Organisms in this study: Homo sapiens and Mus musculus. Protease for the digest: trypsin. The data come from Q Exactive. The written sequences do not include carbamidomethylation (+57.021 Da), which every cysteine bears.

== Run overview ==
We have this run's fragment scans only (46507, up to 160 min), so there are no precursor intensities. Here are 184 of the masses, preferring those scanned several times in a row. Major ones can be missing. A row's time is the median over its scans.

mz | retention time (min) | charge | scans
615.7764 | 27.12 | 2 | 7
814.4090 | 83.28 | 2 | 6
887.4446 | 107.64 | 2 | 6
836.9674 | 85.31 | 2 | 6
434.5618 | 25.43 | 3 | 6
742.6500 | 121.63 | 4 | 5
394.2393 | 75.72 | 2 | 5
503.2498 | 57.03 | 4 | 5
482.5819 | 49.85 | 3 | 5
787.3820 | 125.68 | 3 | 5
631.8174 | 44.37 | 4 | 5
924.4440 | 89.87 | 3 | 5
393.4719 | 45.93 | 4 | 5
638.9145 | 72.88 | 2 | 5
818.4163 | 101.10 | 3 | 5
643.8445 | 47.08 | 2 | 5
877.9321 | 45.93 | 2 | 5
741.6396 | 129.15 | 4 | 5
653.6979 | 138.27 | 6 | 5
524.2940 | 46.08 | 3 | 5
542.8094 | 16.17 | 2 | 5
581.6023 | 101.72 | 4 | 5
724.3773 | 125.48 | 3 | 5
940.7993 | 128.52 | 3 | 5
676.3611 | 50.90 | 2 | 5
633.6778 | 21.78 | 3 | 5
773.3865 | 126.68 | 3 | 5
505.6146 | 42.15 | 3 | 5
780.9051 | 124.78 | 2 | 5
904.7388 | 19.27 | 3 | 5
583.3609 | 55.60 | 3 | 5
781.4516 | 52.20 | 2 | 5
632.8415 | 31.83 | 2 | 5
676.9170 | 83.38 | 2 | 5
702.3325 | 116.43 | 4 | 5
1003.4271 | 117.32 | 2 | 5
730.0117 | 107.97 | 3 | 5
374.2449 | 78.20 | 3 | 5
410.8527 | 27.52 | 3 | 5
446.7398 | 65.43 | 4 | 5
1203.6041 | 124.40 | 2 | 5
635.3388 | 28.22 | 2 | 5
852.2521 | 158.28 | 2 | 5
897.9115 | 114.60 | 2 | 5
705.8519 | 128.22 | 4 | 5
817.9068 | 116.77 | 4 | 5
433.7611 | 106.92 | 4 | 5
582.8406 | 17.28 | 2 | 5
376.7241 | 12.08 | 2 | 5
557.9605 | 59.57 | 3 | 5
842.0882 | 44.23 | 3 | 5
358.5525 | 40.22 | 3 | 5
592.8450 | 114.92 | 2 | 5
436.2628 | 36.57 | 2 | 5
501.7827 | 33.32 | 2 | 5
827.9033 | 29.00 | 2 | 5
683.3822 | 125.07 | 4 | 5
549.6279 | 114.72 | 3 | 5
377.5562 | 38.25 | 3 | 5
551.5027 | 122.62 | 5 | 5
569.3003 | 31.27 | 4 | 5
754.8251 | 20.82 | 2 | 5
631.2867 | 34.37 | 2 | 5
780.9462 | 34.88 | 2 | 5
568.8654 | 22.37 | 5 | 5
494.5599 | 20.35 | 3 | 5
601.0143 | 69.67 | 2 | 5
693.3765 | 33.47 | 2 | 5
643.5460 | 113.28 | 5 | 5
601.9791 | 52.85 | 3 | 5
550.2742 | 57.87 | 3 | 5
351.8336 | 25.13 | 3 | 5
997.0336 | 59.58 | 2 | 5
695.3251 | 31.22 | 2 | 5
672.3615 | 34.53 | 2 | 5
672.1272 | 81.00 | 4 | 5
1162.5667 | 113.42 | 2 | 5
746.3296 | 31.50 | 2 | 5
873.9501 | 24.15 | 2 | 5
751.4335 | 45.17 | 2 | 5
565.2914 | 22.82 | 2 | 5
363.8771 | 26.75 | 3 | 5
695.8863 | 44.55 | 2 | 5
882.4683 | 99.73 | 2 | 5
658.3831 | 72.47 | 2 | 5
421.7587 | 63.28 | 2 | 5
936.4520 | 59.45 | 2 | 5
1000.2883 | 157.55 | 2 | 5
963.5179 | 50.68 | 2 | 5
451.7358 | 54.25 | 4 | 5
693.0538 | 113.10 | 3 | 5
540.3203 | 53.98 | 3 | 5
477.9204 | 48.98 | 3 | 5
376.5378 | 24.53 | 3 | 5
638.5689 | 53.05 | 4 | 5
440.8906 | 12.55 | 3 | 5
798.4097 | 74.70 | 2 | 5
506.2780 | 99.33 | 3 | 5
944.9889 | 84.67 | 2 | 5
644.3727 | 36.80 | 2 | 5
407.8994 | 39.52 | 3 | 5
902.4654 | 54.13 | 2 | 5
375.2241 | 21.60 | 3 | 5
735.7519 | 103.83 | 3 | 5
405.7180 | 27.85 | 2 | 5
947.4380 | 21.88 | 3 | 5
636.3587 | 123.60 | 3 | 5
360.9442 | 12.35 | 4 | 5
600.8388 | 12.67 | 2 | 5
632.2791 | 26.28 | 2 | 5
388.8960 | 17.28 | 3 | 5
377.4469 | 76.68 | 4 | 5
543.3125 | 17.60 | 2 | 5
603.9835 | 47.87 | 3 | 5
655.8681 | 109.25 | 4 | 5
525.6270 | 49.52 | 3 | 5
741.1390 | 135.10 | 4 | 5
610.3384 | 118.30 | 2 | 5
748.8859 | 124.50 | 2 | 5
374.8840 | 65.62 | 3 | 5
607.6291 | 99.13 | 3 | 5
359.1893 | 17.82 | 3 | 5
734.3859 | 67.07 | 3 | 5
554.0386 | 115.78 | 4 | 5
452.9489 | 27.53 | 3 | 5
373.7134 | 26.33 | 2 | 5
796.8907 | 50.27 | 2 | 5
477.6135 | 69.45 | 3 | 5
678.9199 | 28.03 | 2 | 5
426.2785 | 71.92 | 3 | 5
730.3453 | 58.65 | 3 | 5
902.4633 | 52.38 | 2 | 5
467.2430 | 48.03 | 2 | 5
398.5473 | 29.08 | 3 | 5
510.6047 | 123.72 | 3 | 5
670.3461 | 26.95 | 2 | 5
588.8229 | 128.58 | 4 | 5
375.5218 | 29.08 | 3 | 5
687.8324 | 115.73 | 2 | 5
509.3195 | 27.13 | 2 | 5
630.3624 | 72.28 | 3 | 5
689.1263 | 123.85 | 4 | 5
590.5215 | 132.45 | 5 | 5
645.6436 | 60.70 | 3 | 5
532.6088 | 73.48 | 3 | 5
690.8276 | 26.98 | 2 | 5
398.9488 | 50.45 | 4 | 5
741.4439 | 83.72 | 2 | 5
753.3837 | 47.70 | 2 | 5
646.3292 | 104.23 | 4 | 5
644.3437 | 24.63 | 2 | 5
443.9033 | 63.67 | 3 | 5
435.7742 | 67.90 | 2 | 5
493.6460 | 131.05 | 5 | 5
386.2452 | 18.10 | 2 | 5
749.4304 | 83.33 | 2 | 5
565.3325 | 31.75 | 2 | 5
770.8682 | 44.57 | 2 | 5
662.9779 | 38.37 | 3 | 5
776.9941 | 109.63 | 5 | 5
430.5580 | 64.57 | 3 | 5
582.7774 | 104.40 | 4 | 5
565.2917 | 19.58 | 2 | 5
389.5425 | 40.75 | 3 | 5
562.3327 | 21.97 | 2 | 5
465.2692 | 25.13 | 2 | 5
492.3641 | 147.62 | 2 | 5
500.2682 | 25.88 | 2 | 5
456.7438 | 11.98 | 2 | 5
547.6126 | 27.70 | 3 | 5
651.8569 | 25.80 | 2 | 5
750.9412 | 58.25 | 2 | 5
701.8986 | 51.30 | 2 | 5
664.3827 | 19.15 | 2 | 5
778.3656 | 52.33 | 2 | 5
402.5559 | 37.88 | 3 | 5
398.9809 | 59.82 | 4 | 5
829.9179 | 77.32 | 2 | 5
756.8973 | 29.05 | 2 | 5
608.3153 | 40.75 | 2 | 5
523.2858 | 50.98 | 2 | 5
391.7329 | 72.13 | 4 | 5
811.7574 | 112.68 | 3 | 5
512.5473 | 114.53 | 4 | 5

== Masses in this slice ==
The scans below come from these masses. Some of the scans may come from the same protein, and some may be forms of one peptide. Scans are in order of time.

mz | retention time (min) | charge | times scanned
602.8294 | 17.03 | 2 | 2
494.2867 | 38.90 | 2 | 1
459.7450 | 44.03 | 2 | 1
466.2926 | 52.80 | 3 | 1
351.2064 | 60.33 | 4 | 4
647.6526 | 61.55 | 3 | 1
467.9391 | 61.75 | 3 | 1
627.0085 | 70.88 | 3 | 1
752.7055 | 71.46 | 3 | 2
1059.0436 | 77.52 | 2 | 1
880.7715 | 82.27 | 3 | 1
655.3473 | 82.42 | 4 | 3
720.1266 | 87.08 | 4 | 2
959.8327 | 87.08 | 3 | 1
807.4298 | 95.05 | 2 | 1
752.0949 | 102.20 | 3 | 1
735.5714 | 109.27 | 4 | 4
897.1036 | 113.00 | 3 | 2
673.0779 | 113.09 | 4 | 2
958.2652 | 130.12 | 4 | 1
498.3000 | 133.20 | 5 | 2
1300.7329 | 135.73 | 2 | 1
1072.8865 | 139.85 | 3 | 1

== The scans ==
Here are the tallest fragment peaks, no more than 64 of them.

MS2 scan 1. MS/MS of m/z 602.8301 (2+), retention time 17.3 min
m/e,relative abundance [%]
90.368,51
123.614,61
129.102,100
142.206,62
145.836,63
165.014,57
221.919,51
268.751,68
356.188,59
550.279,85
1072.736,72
Possible identities:
#1 QVQSVLTQSSK, probability 60%
Fragment assignments:
y(1)-H2O 129.102
b(3) 356.188
y(5) 550.279

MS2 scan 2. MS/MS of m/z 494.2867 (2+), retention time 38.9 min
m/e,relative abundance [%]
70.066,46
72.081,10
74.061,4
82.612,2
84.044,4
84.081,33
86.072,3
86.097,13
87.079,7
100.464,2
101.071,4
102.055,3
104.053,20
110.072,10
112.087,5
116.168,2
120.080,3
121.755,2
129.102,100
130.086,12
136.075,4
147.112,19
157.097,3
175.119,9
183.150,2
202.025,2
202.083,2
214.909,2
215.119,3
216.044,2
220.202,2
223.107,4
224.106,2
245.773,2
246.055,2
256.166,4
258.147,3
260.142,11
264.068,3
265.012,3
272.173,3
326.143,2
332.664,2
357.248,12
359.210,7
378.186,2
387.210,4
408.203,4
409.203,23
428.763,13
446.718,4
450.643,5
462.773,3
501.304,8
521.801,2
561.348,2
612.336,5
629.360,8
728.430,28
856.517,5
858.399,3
Possible identities:
#1 MKVQGSPLK, probability 99%
Fragment assignments:
imm. P 70.066
imm. V 72.081
imm. Q-NH3 84.044
imm. K-NH3 84.081
imm. L/I 86.097
imm. Q 101.071
imm. M 104.053
y(1)-H2O 129.102
y(1)-NH3 130.086
y(1) 147.112
b(2) 260.142
y(3) 357.248
b(3) 359.210
y(8)++ 428.763
y(5) 501.304
y(6)-NH3 612.336
y(6) 629.360
y(7) 728.430
y(8) 856.517

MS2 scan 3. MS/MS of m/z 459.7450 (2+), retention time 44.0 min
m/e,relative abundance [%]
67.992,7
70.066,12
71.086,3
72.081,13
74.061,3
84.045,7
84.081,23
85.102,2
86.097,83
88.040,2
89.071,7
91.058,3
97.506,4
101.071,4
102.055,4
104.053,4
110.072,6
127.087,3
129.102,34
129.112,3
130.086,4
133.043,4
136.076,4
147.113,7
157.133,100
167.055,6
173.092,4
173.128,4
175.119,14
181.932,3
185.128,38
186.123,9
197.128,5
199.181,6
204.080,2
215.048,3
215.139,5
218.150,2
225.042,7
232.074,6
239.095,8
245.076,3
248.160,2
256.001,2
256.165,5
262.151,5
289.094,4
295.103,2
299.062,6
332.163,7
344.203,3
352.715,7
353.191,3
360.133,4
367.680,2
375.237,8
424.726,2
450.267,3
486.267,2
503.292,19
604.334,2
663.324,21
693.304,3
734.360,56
Possible identities:
#1 AIACQLSR, probability 99%
Fragment assignments:
imm. Q-NH3 84.045
imm. L/I 86.097
imm. Q 101.071
imm. R 129.112
imm. C(cam) 133.043
a(2) 157.133
y(1) 175.119
b(2) 185.128
internal AC-CO 204.080
internal AC 232.074
b(3) 256.165
y(2) 262.151
internal CQ 289.094
y(5)++ 332.163
internal ACQ 360.133
y(6)++ 367.680
y(3) 375.237
y(4)-NH3 486.267
y(4) 503.292
y(5) 663.324
y(6) 734.360

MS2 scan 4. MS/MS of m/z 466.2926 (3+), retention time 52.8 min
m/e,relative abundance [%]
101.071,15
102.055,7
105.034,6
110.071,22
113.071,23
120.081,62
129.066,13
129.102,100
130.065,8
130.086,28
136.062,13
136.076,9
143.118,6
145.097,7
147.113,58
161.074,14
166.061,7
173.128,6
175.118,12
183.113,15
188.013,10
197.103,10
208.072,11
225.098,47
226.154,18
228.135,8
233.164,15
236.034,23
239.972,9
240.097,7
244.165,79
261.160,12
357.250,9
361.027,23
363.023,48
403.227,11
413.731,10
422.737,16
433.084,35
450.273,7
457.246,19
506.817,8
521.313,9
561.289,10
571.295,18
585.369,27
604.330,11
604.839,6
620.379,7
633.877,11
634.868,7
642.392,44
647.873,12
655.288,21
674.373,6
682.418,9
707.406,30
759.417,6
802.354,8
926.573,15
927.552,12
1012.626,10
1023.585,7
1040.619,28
Possible identities:
#1 INSLRKNTILPK, probability 99%
Fragment assignments:
y(1)-H2O 129.102
y(1)-NH3 130.086
y(1) 147.113
y(2)-H2O 226.154
b(2) 228.135
y(2) 244.165
y(3) 357.250
y(10)++ 585.369
y(11)-NH3++ 633.877
y(11)++ 642.392
a(9) 1012.626
b(9)-NH3 1023.585
b(9) 1040.619

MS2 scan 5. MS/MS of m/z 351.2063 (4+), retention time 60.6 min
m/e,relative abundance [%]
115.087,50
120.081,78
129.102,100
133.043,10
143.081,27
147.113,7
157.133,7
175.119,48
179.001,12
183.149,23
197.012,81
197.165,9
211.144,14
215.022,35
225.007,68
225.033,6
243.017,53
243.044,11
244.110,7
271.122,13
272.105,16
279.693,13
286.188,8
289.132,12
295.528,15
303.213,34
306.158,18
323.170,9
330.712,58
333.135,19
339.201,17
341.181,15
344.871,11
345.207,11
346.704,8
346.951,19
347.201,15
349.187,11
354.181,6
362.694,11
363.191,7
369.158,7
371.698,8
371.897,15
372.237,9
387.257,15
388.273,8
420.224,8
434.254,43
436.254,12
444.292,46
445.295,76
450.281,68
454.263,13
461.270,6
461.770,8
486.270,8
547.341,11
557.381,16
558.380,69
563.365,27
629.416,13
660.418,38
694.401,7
Possible identities:
#1 CKPDKLPLFKR, probability 98%
Fragment assignments:
imm. F 120.081
a(1) 133.043
y(1) 175.119
b(2)-H2O 271.122
b(2)-NH3 272.105
y(2)-NH3 286.188
b(2) 289.132
y(2) 303.213
y(5)++ 330.712
internal KPD 341.181
p-H2O++++ 346.704
p-NH3++++ 346.951
p-NH3++++ M+1 347.201
b(6)-H2O++ 362.694
b(3)-NH3 369.158
b(6)++ 371.698
y(9)+++ 371.897
y(6)++ 387.257
b(7)++ 420.224
y(3) 450.281
internal PDKL 454.263
y(4) 563.365
y(5) 660.418

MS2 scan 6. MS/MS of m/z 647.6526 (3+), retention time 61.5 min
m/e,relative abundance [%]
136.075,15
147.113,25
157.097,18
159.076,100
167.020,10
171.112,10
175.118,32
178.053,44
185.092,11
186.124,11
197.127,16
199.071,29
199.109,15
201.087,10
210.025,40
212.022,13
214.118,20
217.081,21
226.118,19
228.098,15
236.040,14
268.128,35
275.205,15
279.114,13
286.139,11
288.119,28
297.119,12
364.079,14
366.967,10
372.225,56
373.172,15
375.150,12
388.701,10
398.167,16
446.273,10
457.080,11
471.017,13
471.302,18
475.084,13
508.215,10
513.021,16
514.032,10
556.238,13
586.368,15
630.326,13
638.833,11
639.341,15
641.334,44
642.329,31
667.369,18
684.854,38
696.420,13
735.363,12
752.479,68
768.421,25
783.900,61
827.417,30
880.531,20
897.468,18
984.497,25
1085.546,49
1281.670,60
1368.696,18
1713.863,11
Possible identities:
#1 SAESPTSPVTSETGSTFKK, probability 99%
Fragment assignments:
y(1) 147.113
b(2) 159.076
internal SPT-H2O 268.128
y(2) 275.205
internal SPT 286.139
b(3) 288.119
internal SPTS 373.172
b(4) 375.150
y(12)++ 641.334
y(6) 667.369
y(13)++ 684.854
y(7) 768.421
y(15)++ 783.900
y(16)++ 827.417
y(8) 897.468
y(9) 984.497
y(10) 1085.546
y(12) 1281.670
y(13) 1368.696

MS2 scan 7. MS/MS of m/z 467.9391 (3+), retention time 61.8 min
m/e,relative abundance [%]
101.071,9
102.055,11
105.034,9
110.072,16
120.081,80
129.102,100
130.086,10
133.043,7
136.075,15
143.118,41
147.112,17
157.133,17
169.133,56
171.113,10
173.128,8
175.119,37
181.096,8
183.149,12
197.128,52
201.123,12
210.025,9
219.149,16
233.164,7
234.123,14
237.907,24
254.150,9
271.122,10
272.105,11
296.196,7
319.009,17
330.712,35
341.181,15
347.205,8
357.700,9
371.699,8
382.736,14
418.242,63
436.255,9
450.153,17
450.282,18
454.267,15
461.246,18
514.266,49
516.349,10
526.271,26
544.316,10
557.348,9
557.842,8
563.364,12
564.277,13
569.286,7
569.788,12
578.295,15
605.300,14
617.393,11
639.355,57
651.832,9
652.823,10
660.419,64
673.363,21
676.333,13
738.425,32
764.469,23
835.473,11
The same neutral mass as scan 5, in a different charge state. Shared peaks include that scan's b(6)++, y(1), y(3), y(4), y(5) and y(5)++.
Possible identities:
#1 CKPDKLPLFKR, probability 98%
Fragment assignments:
imm. F 120.081
a(1) 133.043
y(1) 175.119
b(2)-H2O 271.122
b(2)-NH3 272.105
y(5)++ 330.712
internal KPD 341.181
b(6)++ 371.699
y(3) 450.282
internal PDKL 454.267
y(9)++ 557.348
y(4) 563.364
y(5) 660.419

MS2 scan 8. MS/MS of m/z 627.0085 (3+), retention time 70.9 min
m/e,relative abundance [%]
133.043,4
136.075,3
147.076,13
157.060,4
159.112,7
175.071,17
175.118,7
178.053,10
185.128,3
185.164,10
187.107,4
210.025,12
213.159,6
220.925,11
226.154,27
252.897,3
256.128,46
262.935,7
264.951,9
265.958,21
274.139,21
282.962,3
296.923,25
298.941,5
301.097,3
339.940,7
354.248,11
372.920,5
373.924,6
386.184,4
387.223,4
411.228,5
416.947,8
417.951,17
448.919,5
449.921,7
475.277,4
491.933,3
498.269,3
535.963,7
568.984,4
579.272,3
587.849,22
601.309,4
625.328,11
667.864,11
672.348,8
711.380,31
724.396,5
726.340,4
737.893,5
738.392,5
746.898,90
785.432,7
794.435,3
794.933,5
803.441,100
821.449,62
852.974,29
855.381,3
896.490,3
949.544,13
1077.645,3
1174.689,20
Possible identities: unassigned

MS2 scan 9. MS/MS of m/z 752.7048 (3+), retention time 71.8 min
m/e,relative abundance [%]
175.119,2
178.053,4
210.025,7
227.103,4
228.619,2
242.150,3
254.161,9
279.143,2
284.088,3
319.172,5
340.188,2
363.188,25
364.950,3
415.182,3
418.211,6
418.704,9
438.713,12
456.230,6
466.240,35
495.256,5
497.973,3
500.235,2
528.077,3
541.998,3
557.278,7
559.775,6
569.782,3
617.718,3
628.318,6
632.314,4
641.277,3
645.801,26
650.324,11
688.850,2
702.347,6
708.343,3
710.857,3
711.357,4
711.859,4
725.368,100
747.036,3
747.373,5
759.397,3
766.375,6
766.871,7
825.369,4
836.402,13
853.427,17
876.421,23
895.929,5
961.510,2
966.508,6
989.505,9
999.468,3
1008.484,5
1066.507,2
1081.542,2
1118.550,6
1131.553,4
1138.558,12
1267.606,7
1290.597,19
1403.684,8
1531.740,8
Possible identities:
#1 PRPDPSPEIEGDLQPATHGSR, probability 90%
Fragment assignments:
y(1) 175.119
internal PE 227.103
y(4)++ 228.619
internal LQ 242.150
b(2) 254.161
y(5)++ 279.143
y(3) 319.172
internal PEI 340.188
y(7)++ 363.188
internal IEGD 415.182
y(8)-H2O++ 418.211
y(8)-NH3++ 418.704
b(8)++ 438.713
y(4) 456.230
b(4) 466.240
b(9)++ 495.256
y(5) 557.278
b(10)++ 559.775
y(11)++ 569.782
y(6) 628.318
b(6)-H2O 632.314
internal PEIEGD 641.277
b(12)++ 645.801
b(6) 650.324
b(13)++ 702.347
y(7)-NH3 708.343
y(7) 725.368
b(7) 747.373
b(14)++ 766.375
b(14)++ M+1 766.871
y(8)-NH3 836.402
y(8) 853.427
b(8) 876.421
y(17)++ 895.929
a(9) 961.510
y(9) 966.508
b(9) 989.505
y(10) 1081.542
b(10) 1118.550
y(11) 1138.558
y(12) 1267.606
b(12) 1290.597
b(13) 1403.684
b(14) 1531.740

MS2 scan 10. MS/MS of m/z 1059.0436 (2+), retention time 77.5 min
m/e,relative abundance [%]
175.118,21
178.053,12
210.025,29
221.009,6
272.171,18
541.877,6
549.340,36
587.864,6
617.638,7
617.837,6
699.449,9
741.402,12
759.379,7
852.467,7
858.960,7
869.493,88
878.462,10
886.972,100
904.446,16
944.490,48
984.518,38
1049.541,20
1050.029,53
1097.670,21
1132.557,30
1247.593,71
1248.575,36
Possible identities:
#1 IDDLRYQIDDKPNNQIR selected as M+1, probability 90%
Fragment assignments:
y(1) 175.118
y(6) 741.402
b(6)-NH3 759.379
y(7)-NH3 852.467
y(7) 869.493
y(14)-NH3++ 878.462
y(14)++ 886.972
b(7) 904.446
y(15)++ 944.490
y(8) 984.518
p-H2O++ 1049.541
p-NH3++ 1050.029
b(9) 1132.557
b(10) 1247.593

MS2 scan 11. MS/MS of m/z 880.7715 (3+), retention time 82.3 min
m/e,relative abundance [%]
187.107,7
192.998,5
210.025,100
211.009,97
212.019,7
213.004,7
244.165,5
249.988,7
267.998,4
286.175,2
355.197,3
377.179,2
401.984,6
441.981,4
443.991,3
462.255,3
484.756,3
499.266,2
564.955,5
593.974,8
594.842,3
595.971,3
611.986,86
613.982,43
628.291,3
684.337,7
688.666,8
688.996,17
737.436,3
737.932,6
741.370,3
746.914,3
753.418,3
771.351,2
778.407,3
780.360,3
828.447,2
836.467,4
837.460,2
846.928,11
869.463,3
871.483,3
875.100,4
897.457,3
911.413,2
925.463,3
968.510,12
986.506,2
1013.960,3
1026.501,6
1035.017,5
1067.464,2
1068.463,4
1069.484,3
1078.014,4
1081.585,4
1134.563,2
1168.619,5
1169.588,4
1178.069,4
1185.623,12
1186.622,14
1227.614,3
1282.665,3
Possible identities:
#1 SVVSLKNEEENENSISQYKESVK, probability 90%
Fragment assignments:
b(2) 187.107
b(3) 286.175
b(4)-H2O 355.197
y(4) 462.255
y(8)++ 484.756
y(6) 753.418
b(14)-H2O++ 771.351
b(14)++ 780.360
p-NH3+++ 875.100
y(8) 968.510
b(9) 986.506
y(17)++ 1013.960
y(18)-NH3++ 1069.484
y(18)++ 1078.014
y(9) 1081.585
y(19)++ 1134.563
y(10) 1168.619
y(20)++ 1178.069
y(21)++ 1227.614
y(11) 1282.665

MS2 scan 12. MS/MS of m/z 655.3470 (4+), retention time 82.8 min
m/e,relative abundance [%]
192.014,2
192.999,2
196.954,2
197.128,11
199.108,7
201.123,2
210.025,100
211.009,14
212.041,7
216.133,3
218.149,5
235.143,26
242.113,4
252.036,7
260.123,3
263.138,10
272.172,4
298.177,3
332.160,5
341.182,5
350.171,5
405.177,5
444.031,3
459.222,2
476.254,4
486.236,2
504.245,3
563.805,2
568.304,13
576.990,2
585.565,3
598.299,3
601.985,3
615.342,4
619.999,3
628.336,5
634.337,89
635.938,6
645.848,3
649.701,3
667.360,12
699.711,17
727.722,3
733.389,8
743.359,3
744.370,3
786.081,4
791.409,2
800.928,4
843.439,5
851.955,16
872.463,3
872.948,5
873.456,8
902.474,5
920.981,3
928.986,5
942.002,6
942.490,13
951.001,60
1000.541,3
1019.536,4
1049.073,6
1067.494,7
Possible identities:
#1 VYSATPVPTPSLPERTPGNERPPR, probability 90%
Fragment assignments:
internal PV 197.128
internal TP 199.108
internal SL 201.123
a(2) 235.143
internal SAT-H2O 242.113
internal SAT 260.123
b(2) 263.138
y(2) 272.172
internal TPV 298.177
b(3)-H2O 332.160
b(3) 350.171
b(5)-H2O 504.245
y(15)+++ 568.304
y(16)+++ 601.985
y(17)+++ 634.337
y(18)+++ 667.360
y(19)+++ 699.711
y(20)+++ 733.389
y(22)+++ 786.081
y(15)-NH3++ 843.439
y(15)++ 851.955
p+++ 873.456
y(16)++ 902.474
y(17)-H2O++ 942.002
y(17)-NH3++ 942.490
y(17)++ 951.001
y(18)++ 1000.541
y(19)++ 1049.073

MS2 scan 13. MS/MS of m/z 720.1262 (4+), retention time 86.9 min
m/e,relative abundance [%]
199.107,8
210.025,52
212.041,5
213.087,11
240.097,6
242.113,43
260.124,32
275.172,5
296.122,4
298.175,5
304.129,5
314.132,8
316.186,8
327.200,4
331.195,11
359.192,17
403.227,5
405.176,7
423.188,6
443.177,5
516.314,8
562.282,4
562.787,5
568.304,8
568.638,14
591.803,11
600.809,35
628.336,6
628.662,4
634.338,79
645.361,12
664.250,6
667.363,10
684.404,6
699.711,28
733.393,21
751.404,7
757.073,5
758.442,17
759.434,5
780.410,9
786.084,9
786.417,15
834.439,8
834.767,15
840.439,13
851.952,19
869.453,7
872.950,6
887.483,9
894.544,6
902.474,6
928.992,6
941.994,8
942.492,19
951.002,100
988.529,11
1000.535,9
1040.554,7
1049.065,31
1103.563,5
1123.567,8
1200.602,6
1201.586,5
Relative to scan 12, this peptide measures about 259.12 Da heavier. The peaks in common include that scan's y(17)++, y(17)+++, y(18)++, y(18)+++, y(19)++, y(19)+++, y(20)+++ and y(22)+++.
Possible identities:
#1 STAVYSATPVPTPSLPERTPGNERPPR, probability 90%
Fragment assignments:
internal TP 199.107
b(3)-H2O 242.113
b(3) 260.124
internal TPV 298.175
a(4) 331.195
b(4) 359.192
internal YSAT 423.188
y(15)+++ 568.304
y(15)+++ M+1 568.638
y(17)+++ 634.338
y(18)+++ 667.363
y(19)+++ 699.711
y(20)+++ 733.393
y(21)+++ 757.073
y(22)+++ 786.084
y(22)+++ M+1 786.417
y(23)+++ 840.439
y(15)++ 851.952
b(25)+++ 869.453
y(16)++ 902.474
y(17)-H2O++ 941.994
y(17)-NH3++ 942.492
y(17)++ 951.002
y(18)++ 1000.535
y(19)-NH3++ 1040.554
y(19)++ 1049.065
b(22)-H2O++ 1103.563

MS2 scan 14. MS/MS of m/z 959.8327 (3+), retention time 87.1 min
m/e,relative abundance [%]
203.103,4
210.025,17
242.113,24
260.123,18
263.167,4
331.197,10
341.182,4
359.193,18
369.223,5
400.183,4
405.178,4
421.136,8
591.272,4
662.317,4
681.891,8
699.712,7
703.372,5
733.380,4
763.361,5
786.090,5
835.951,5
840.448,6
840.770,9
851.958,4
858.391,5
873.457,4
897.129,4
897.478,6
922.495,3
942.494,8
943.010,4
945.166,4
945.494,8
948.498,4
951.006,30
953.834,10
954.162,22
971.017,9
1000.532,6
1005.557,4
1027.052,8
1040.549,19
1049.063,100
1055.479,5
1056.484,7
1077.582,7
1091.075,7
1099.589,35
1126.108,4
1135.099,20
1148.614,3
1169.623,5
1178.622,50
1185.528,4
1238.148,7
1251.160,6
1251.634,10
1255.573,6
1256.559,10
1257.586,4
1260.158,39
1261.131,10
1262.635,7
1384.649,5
The same neutral mass as scan 13, at another charge and at about the same time. The peaks in common include scan 13's b(3), b(4), y(15)++, y(17)++, y(18)++ and y(19)++.
Possible identities:
#1 STAVYSATPVPTPSLPERTPGNERPPR, probability 99%
Fragment assignments:
b(3)-H2O 242.113
b(3) 260.123
y(4)++ 263.167
a(4) 331.197
b(4)-H2O 341.182
b(4) 359.193
y(3) 369.223
b(6)-H2O 591.272
b(7)-H2O 662.317
y(12)++ 703.372
b(8)-H2O 763.361
y(15)++ 851.958
y(24)+++ 873.457
y(8) 922.495
y(17)-NH3++ 942.494
y(17)++ 951.006
p-H2O+++ 953.834
p-NH3+++ 954.162
y(18)++ 1000.532
b(20)++ 1027.052
y(19)-NH3++ 1040.549
y(19)++ 1049.063
y(20)-NH3++ 1091.075
y(20)++ 1099.589
y(21)-H2O++ 1126.108
y(21)++ 1135.099
y(22)-H2O++ 1169.623
y(22)++ 1178.622
y(23)-H2O++ 1251.160
y(23)-NH3++ 1251.634
y(23)++ 1260.158

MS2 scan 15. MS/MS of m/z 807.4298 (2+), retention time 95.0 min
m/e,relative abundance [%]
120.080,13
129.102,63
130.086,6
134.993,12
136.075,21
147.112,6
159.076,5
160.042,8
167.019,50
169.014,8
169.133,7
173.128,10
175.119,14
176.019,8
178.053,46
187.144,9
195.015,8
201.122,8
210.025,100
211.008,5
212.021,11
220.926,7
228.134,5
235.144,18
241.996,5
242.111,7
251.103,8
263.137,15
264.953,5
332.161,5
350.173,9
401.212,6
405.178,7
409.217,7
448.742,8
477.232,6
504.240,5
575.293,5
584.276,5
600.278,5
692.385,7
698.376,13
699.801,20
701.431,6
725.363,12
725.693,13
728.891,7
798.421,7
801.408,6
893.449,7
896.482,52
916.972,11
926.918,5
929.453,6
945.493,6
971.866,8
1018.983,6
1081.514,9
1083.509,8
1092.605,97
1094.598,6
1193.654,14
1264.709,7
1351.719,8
Against scan 12, the neutral mass is about 1004.51 Da lighter. The peaks in common include scan 12's b(2) and b(3). Moved by the same mass, divided by the ion's charge: that scan's y(17)++ to 448.742 (y(8)++ here).
Possible identities:
#1 VYSATPVPTPSLPER, probability 99%
Fragment assignments:
imm. Y 136.075
y(1) 175.119
a(2) 235.144
b(2) 263.137
b(3)-H2O 332.161
b(3) 350.173
y(3) 401.212
y(8)++ 448.742
b(5)-H2O 504.240
y(6) 698.376
p-H2O++ 798.421
y(8) 896.482
y(10) 1092.605
y(11) 1193.654
y(12) 1264.709
y(13) 1351.719

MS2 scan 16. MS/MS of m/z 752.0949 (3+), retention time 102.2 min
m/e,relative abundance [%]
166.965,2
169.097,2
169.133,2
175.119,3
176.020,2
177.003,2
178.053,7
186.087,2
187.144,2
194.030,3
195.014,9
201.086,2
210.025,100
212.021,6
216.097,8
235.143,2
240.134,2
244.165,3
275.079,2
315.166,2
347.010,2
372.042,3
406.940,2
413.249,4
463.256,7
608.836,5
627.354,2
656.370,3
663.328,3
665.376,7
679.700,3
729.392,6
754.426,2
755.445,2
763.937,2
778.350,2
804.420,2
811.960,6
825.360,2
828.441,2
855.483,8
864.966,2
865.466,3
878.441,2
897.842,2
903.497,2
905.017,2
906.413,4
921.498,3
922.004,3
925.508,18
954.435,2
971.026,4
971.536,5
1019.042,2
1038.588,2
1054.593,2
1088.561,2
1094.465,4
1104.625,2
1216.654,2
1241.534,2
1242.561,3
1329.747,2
Possible identities:
#1 TFYLTLVSKYIKEHKLDR, probability 60%
Fragment assignments:
y(1) 175.119
y(7)++ 463.256
b(10)++ 608.836
b(11)-H2O++ 656.370
b(11)++ 665.376
b(8) 925.508
y(8) 1038.588
b(10) 1216.654
b(11) 1329.747

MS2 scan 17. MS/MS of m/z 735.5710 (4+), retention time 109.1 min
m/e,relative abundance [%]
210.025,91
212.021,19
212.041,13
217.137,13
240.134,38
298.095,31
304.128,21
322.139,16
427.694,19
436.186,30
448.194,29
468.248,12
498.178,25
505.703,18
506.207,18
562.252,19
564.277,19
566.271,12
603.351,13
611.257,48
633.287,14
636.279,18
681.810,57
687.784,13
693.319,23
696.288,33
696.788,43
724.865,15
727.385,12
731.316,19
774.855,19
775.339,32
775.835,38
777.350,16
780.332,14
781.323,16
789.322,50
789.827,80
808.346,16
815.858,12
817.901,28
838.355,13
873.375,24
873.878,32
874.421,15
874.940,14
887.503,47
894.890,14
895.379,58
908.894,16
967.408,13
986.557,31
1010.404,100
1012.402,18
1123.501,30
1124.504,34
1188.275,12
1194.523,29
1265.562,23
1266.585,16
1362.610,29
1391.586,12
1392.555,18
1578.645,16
Possible identities:
#1 HCEALKDFCTEWPAALDSDEKCEK, probability 99%
Fragment assignments:
internal PAA 240.134
b(2) 298.095
b(7)++ 427.694
y(3) 436.186
y(7)++ 448.194
b(4) 498.178
y(8)++ 505.703
y(8)++ M+1 506.207
y(9)++ 562.252
y(4) 564.277
b(5) 611.257
y(11)++ 633.287
y(12)++ 681.810
b(11)-NH3++ 687.784
y(5) 693.319
b(11)++ 696.288
b(11)++ M+1 696.788
p-NH3++++ 731.316
y(13)++ 774.855
b(12)-H2O++ 780.332
b(12)++ 789.322
b(12)++ M+1 789.827
y(6) 808.346
b(14)++ 873.375
b(14)++ M+1 873.878
y(7) 895.379
b(15)++ 908.894
y(8) 1010.404
y(9) 1123.501
y(9) M+1 1124.504
y(10) 1194.523
y(11) 1265.562
y(12) 1362.610
b(11) 1391.586

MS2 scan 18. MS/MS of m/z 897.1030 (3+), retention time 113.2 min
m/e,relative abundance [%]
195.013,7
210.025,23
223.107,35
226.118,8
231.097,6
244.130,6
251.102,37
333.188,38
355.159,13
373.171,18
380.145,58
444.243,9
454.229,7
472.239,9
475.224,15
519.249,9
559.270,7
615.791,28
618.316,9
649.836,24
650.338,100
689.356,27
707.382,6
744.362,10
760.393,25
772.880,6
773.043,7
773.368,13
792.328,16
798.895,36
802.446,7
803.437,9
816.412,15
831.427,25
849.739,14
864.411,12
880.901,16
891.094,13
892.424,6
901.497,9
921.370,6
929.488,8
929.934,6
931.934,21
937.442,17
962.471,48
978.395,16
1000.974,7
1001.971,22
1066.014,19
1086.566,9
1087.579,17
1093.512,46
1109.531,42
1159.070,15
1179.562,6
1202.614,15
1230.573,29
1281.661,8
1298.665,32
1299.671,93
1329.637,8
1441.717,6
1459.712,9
Possible identities:
#1 AATEVSKELSESQVHMMAAAVADGTR, probability 99%
Fragment assignments:
b(3)-H2O 226.118
internal TE 231.097
b(3) 244.130
y(3) 333.188
b(4)-H2O 355.159
b(4) 373.171
a(5) 444.243
b(5)-H2O 454.229
b(5) 472.239
y(5) 519.249
b(6) 559.270
y(12)++ 615.791
y(6) 618.316
y(7) 689.356
y(8) 760.393
y(15)++ 772.880
b(15)++ 798.895
b(8) 816.412
y(9) 831.427
y(24)+++ 849.739
b(16)++ 864.411
y(17)++ 880.901
p-H2O+++ 891.094
a(9) 901.497
b(9) 929.488
b(17)++ 929.934
y(18)++ 937.442
y(10) 962.471
b(19)++ 1000.974
y(19)++ 1001.971
y(20)++ 1066.014
y(11) 1093.512
y(21)++ 1109.531
y(22)++ 1159.070
y(12) 1230.573
y(13) 1329.637
b(14)-H2O 1441.717
b(14) 1459.712

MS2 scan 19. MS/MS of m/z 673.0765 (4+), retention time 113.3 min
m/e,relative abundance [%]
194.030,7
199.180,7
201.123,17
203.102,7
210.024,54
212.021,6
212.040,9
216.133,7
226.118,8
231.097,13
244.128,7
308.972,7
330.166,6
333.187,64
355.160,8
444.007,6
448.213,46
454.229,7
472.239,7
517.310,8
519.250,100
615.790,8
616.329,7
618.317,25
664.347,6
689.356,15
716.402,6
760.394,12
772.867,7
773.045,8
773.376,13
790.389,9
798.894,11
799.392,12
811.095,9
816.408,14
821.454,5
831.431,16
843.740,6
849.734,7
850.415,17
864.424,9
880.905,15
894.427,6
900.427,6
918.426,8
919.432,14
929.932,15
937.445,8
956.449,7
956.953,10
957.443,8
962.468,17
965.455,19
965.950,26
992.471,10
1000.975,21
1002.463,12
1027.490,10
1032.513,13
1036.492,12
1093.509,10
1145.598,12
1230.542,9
The same neutral mass as scan 18, in a different charge state and at about the same time. Shared peaks include that scan's y(9), y(10), y(11), y(12)++, y(15)++, y(17)++, y(18)++ and y(24)+++.
Possible identities:
#1 AATEVSKELSESQVHMMAAAVADGTR, probability 99%
Fragment assignments:
internal LS 201.123
internal TE-CO 203.102
a(3) 216.133
b(3)-H2O 226.118
internal TE 231.097
b(3) 244.128
internal TEV 330.166
y(3) 333.187
b(4)-H2O 355.160
y(4) 448.213
b(5)-H2O 454.229
b(5) 472.239
y(5) 519.250
y(12)++ 615.790
y(6) 618.317
y(7) 689.356
y(8) 760.394
y(15)++ 772.867
y(22)+++ 773.045
y(22)+++ M+1 773.376
b(15)-NH3++ 790.389
b(15)++ 798.894
b(15)++ M+1 799.392
b(8) 816.408
y(9) 831.431
y(24)+++ 849.734
y(17)++ 880.905
b(17)++ 929.932
y(18)++ 937.445
b(18)-H2O++ 956.449
b(18)-H2O++ M+1 956.953
y(10) 962.468
b(18)++ 965.455
b(18)++ M+1 965.950
b(19)++ 1000.975
b(20)-H2O++ 1027.490
b(20)++ 1036.492
y(11) 1093.509

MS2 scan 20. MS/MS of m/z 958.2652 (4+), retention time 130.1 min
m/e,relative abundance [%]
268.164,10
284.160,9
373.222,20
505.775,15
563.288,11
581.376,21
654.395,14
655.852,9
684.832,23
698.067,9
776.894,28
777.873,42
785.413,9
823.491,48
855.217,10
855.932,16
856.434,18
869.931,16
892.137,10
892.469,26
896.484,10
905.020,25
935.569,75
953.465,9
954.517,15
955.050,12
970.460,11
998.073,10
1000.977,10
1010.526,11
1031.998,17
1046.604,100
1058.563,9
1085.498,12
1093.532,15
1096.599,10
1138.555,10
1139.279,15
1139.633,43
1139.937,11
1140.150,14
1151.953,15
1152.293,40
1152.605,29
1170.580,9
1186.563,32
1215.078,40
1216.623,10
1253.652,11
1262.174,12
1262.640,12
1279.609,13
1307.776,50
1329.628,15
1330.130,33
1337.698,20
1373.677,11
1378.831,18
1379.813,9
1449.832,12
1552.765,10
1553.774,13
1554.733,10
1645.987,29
Possible identities:
#1 ALPPRTEKMAVDQDWPSVYPVAAPFKPSAVPLPVR, probability 90%
Fragment assignments:
internal PVA 268.164
internal PSV 284.160
internal PFK 373.222
y(5) 581.376
y(12)++ 654.395
y(20)+++ 698.067
b(14)++ 776.894
y(16)++ 823.491
b(15)++ 869.931
y(17)++ 905.020
y(9) 935.569
b(17)-NH3++ 953.465
y(19)++ 998.073
y(20)++ 1046.604
y(21)++ 1139.633
y(34)+++ 1253.652
y(12) 1307.776
y(13) 1378.831
y(14) 1449.832
b(14) 1552.765
b(14) M+1 1553.774
y(16) 1645.987

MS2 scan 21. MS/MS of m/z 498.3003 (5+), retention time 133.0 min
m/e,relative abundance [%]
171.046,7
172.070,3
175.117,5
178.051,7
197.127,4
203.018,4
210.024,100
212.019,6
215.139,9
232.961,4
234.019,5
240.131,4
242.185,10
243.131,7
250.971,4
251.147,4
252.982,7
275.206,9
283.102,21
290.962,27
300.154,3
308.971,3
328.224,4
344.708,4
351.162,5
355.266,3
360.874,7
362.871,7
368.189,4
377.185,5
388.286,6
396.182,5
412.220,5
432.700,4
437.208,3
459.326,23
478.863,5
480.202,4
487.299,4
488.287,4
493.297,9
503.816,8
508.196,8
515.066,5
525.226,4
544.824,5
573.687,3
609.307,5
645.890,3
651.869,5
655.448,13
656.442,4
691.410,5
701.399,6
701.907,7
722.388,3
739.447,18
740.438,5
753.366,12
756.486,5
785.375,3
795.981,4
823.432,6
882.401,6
Possible identities:
#1 EGNLELLKIPNFLHLTPVAIKK, probability 90%
Fragment assignments:
y(2) 275.206
b(3)-H2O 283.102
y(6)++ 328.224
internal LLK 355.266
y(3) 388.286
b(4)-H2O 396.182
y(4) 459.326
y(13)+++ 493.297
y(9)++ 503.816
b(5)-H2O 525.226
y(15)+++ 573.687
internal PNFLH 609.307
y(6) 655.448
internal PNFLHL 722.388
y(13)++ 739.447
y(7) 756.486
y(14)++ 795.981

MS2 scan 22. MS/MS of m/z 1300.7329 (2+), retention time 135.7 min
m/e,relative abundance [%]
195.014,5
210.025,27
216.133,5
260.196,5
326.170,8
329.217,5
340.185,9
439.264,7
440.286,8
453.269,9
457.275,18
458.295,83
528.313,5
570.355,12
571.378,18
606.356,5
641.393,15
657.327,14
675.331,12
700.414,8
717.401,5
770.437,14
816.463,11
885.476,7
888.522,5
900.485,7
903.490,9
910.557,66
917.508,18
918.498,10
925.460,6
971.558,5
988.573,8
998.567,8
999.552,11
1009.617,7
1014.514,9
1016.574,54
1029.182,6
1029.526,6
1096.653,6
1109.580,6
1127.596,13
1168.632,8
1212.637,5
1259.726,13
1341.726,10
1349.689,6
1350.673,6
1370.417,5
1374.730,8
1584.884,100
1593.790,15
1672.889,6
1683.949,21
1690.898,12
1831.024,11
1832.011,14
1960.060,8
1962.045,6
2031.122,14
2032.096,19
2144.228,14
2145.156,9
Possible identities:
#1 ISKQLAEFVPLDYSVPIEIPTIK, probability 99%
Fragment assignments:
internal SK 216.133
y(2) 260.196
internal PLD 326.170
b(3) 329.217
internal PIE 340.185
b(4)-H2O 439.264
y(4)-H2O 440.286
internal PIEI 453.269
b(4) 457.275
y(4) 458.295
b(5) 570.355
y(5) 571.378
b(6) 641.393
internal PLDYSV 675.331
y(6) 700.414
b(7) 770.437
b(16)-H2O++ 885.476
b(8)-NH3 900.485
y(8) 910.557
b(8) 917.508
a(9) 988.573
b(9)-H2O 998.567
b(9)-NH3 999.552
y(9) 1009.617
b(9) 1016.574
y(10) 1096.653
y(11) 1259.726
b(12) 1341.726
y(12) 1374.730
y(14) 1584.884
b(15)-H2O 1672.889
y(15) 1683.949
b(15) 1690.898
y(16) 1831.024
y(17) 1960.060
y(18) 2031.122

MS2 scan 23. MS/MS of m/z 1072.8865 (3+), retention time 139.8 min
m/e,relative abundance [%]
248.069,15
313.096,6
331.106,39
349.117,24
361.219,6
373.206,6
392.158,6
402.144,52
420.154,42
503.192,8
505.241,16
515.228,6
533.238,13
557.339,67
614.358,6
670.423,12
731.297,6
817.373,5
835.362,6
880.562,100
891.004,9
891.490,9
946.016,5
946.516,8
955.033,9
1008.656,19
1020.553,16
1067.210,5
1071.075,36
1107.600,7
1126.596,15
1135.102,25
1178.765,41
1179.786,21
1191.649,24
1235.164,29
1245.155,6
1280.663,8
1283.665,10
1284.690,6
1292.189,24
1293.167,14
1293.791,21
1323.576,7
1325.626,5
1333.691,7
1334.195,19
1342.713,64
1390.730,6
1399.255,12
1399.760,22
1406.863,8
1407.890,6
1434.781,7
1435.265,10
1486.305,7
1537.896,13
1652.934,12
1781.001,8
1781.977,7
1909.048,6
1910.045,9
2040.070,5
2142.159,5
Possible identities:
#1 CSTAITNSLQTMQQDMIDGLKPLLPVSVR, probability 99%
Fragment assignments:
b(2) 248.069
b(3)-H2O 331.106
b(3) 349.117
y(3) 361.219
internal STAI 373.206
a(4) 392.158
b(4)-H2O 402.144
b(4) 420.154
internal MQQD 503.192
a(5) 505.241
b(5)-H2O 515.228
b(5) 533.238
y(5) 557.339
y(6) 670.423
b(7)-NH3 731.297
b(8) 835.362
y(8) 880.562
y(16)++ 891.004
y(17)-H2O++ 946.016
y(17)-NH3++ 946.516
y(17)++ 955.033
y(9) 1008.656
y(18)++ 1020.553
p-NH3+++ 1067.210
y(19)++ 1071.075
y(20)-NH3++ 1126.596
y(20)++ 1135.102
y(11) 1178.765
y(21)++ 1191.649
y(22)++ 1235.164
y(23)-NH3++ 1283.665
y(23)++ 1292.189
y(12) 1293.791
y(24)-H2O++ 1333.691
y(24)-NH3++ 1334.195
y(24)++ 1342.713
y(25)-NH3++ 1390.730
y(25)++ 1399.255
y(25)++ M+1 1399.760
y(13) 1406.863
y(26)++ 1434.781
y(14) 1537.896
y(15) 1652.934
y(16) 1781.001
y(17) 1909.048
y(17) M+1 1910.045

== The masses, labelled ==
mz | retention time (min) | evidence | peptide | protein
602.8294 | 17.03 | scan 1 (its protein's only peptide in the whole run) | QVQSVLTQSSK (uncertain) | Dnaaf9, if the peptide is right (rests on one peptide)
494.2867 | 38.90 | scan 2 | MKVQGSPLK | AKAP12
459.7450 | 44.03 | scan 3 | AIACQLSR | RARS2
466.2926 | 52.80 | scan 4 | INSLRKNTILPK | MRPS14
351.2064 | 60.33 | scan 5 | CKPDKLPLFKR | MRPS30
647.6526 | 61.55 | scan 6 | SAESPTSPVTSETGSTFKK | AKAP12
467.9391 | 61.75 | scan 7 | CKPDKLPLFKR | MRPS30
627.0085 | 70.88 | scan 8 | unknown | -
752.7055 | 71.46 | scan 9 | PRPDPSPEIEGDLQPATHGSR | NDUFA8
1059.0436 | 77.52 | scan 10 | IDDLRYQIDDKPNNQIR selected as M+1 | MRPS30
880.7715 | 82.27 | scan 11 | SVVSLKNEEENENSISQYKESVK | MRPS35
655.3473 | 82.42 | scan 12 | VYSATPVPTPSLPERTPGNERPPR | MRPS35
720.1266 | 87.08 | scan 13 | STAVYSATPVPTPSLPERTPGNERPPR | MRPS35
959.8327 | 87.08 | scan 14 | STAVYSATPVPTPSLPERTPGNERPPR | MRPS35
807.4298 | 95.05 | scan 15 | VYSATPVPTPSLPER | MRPS35
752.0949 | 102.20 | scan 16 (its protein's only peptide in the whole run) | TFYLTLVSKYIKEHKLDR (uncertain) | Zfp934, if the peptide is right (rests on one peptide)
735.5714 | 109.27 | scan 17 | HCEALKDFCTEWPAALDSDEKCEK | MRPS35
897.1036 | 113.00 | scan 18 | AATEVSKELSESQVHMMAAAVADGTR | AKAP12
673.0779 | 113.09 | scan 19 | AATEVSKELSESQVHMMAAAVADGTR | AKAP12
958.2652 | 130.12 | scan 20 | ALPPRTEKMAVDQDWPSVYPVAAPFKPSAVPLPVR | MRPS35
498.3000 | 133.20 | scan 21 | EGNLELLKIPNFLHLTPVAIKK | MRPS35
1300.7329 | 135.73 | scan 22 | ISKQLAEFVPLDYSVPIEIPTIK | MRPS30
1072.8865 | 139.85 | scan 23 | CSTAITNSLQTMQQDMIDGLKPLLPVSVR | MFN2

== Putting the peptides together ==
- Scans 2, 6, 18 and 19: 3 peptides of A-kinase anchor protein 12 (AKAP12, Q02952). These scans cover residues 280-298, 509-517 and 876-901 of its 1782 residues.
- Scans 5, 7, 10 and 22: 3 peptides of Large ribosomal subunit protein mL65 (MRPS30, Q9NP92). These scans cover residues 226-276 of its 439 residues.
- Scans 11, 12, 13, 14, 15, 17, 20 and 21: 7 peptides of Small ribosomal subunit protein mS35 (MRPS35, P82673). These scans cover residues 23-49, 52-86, 100-145 and 295-317 of its 323 residues.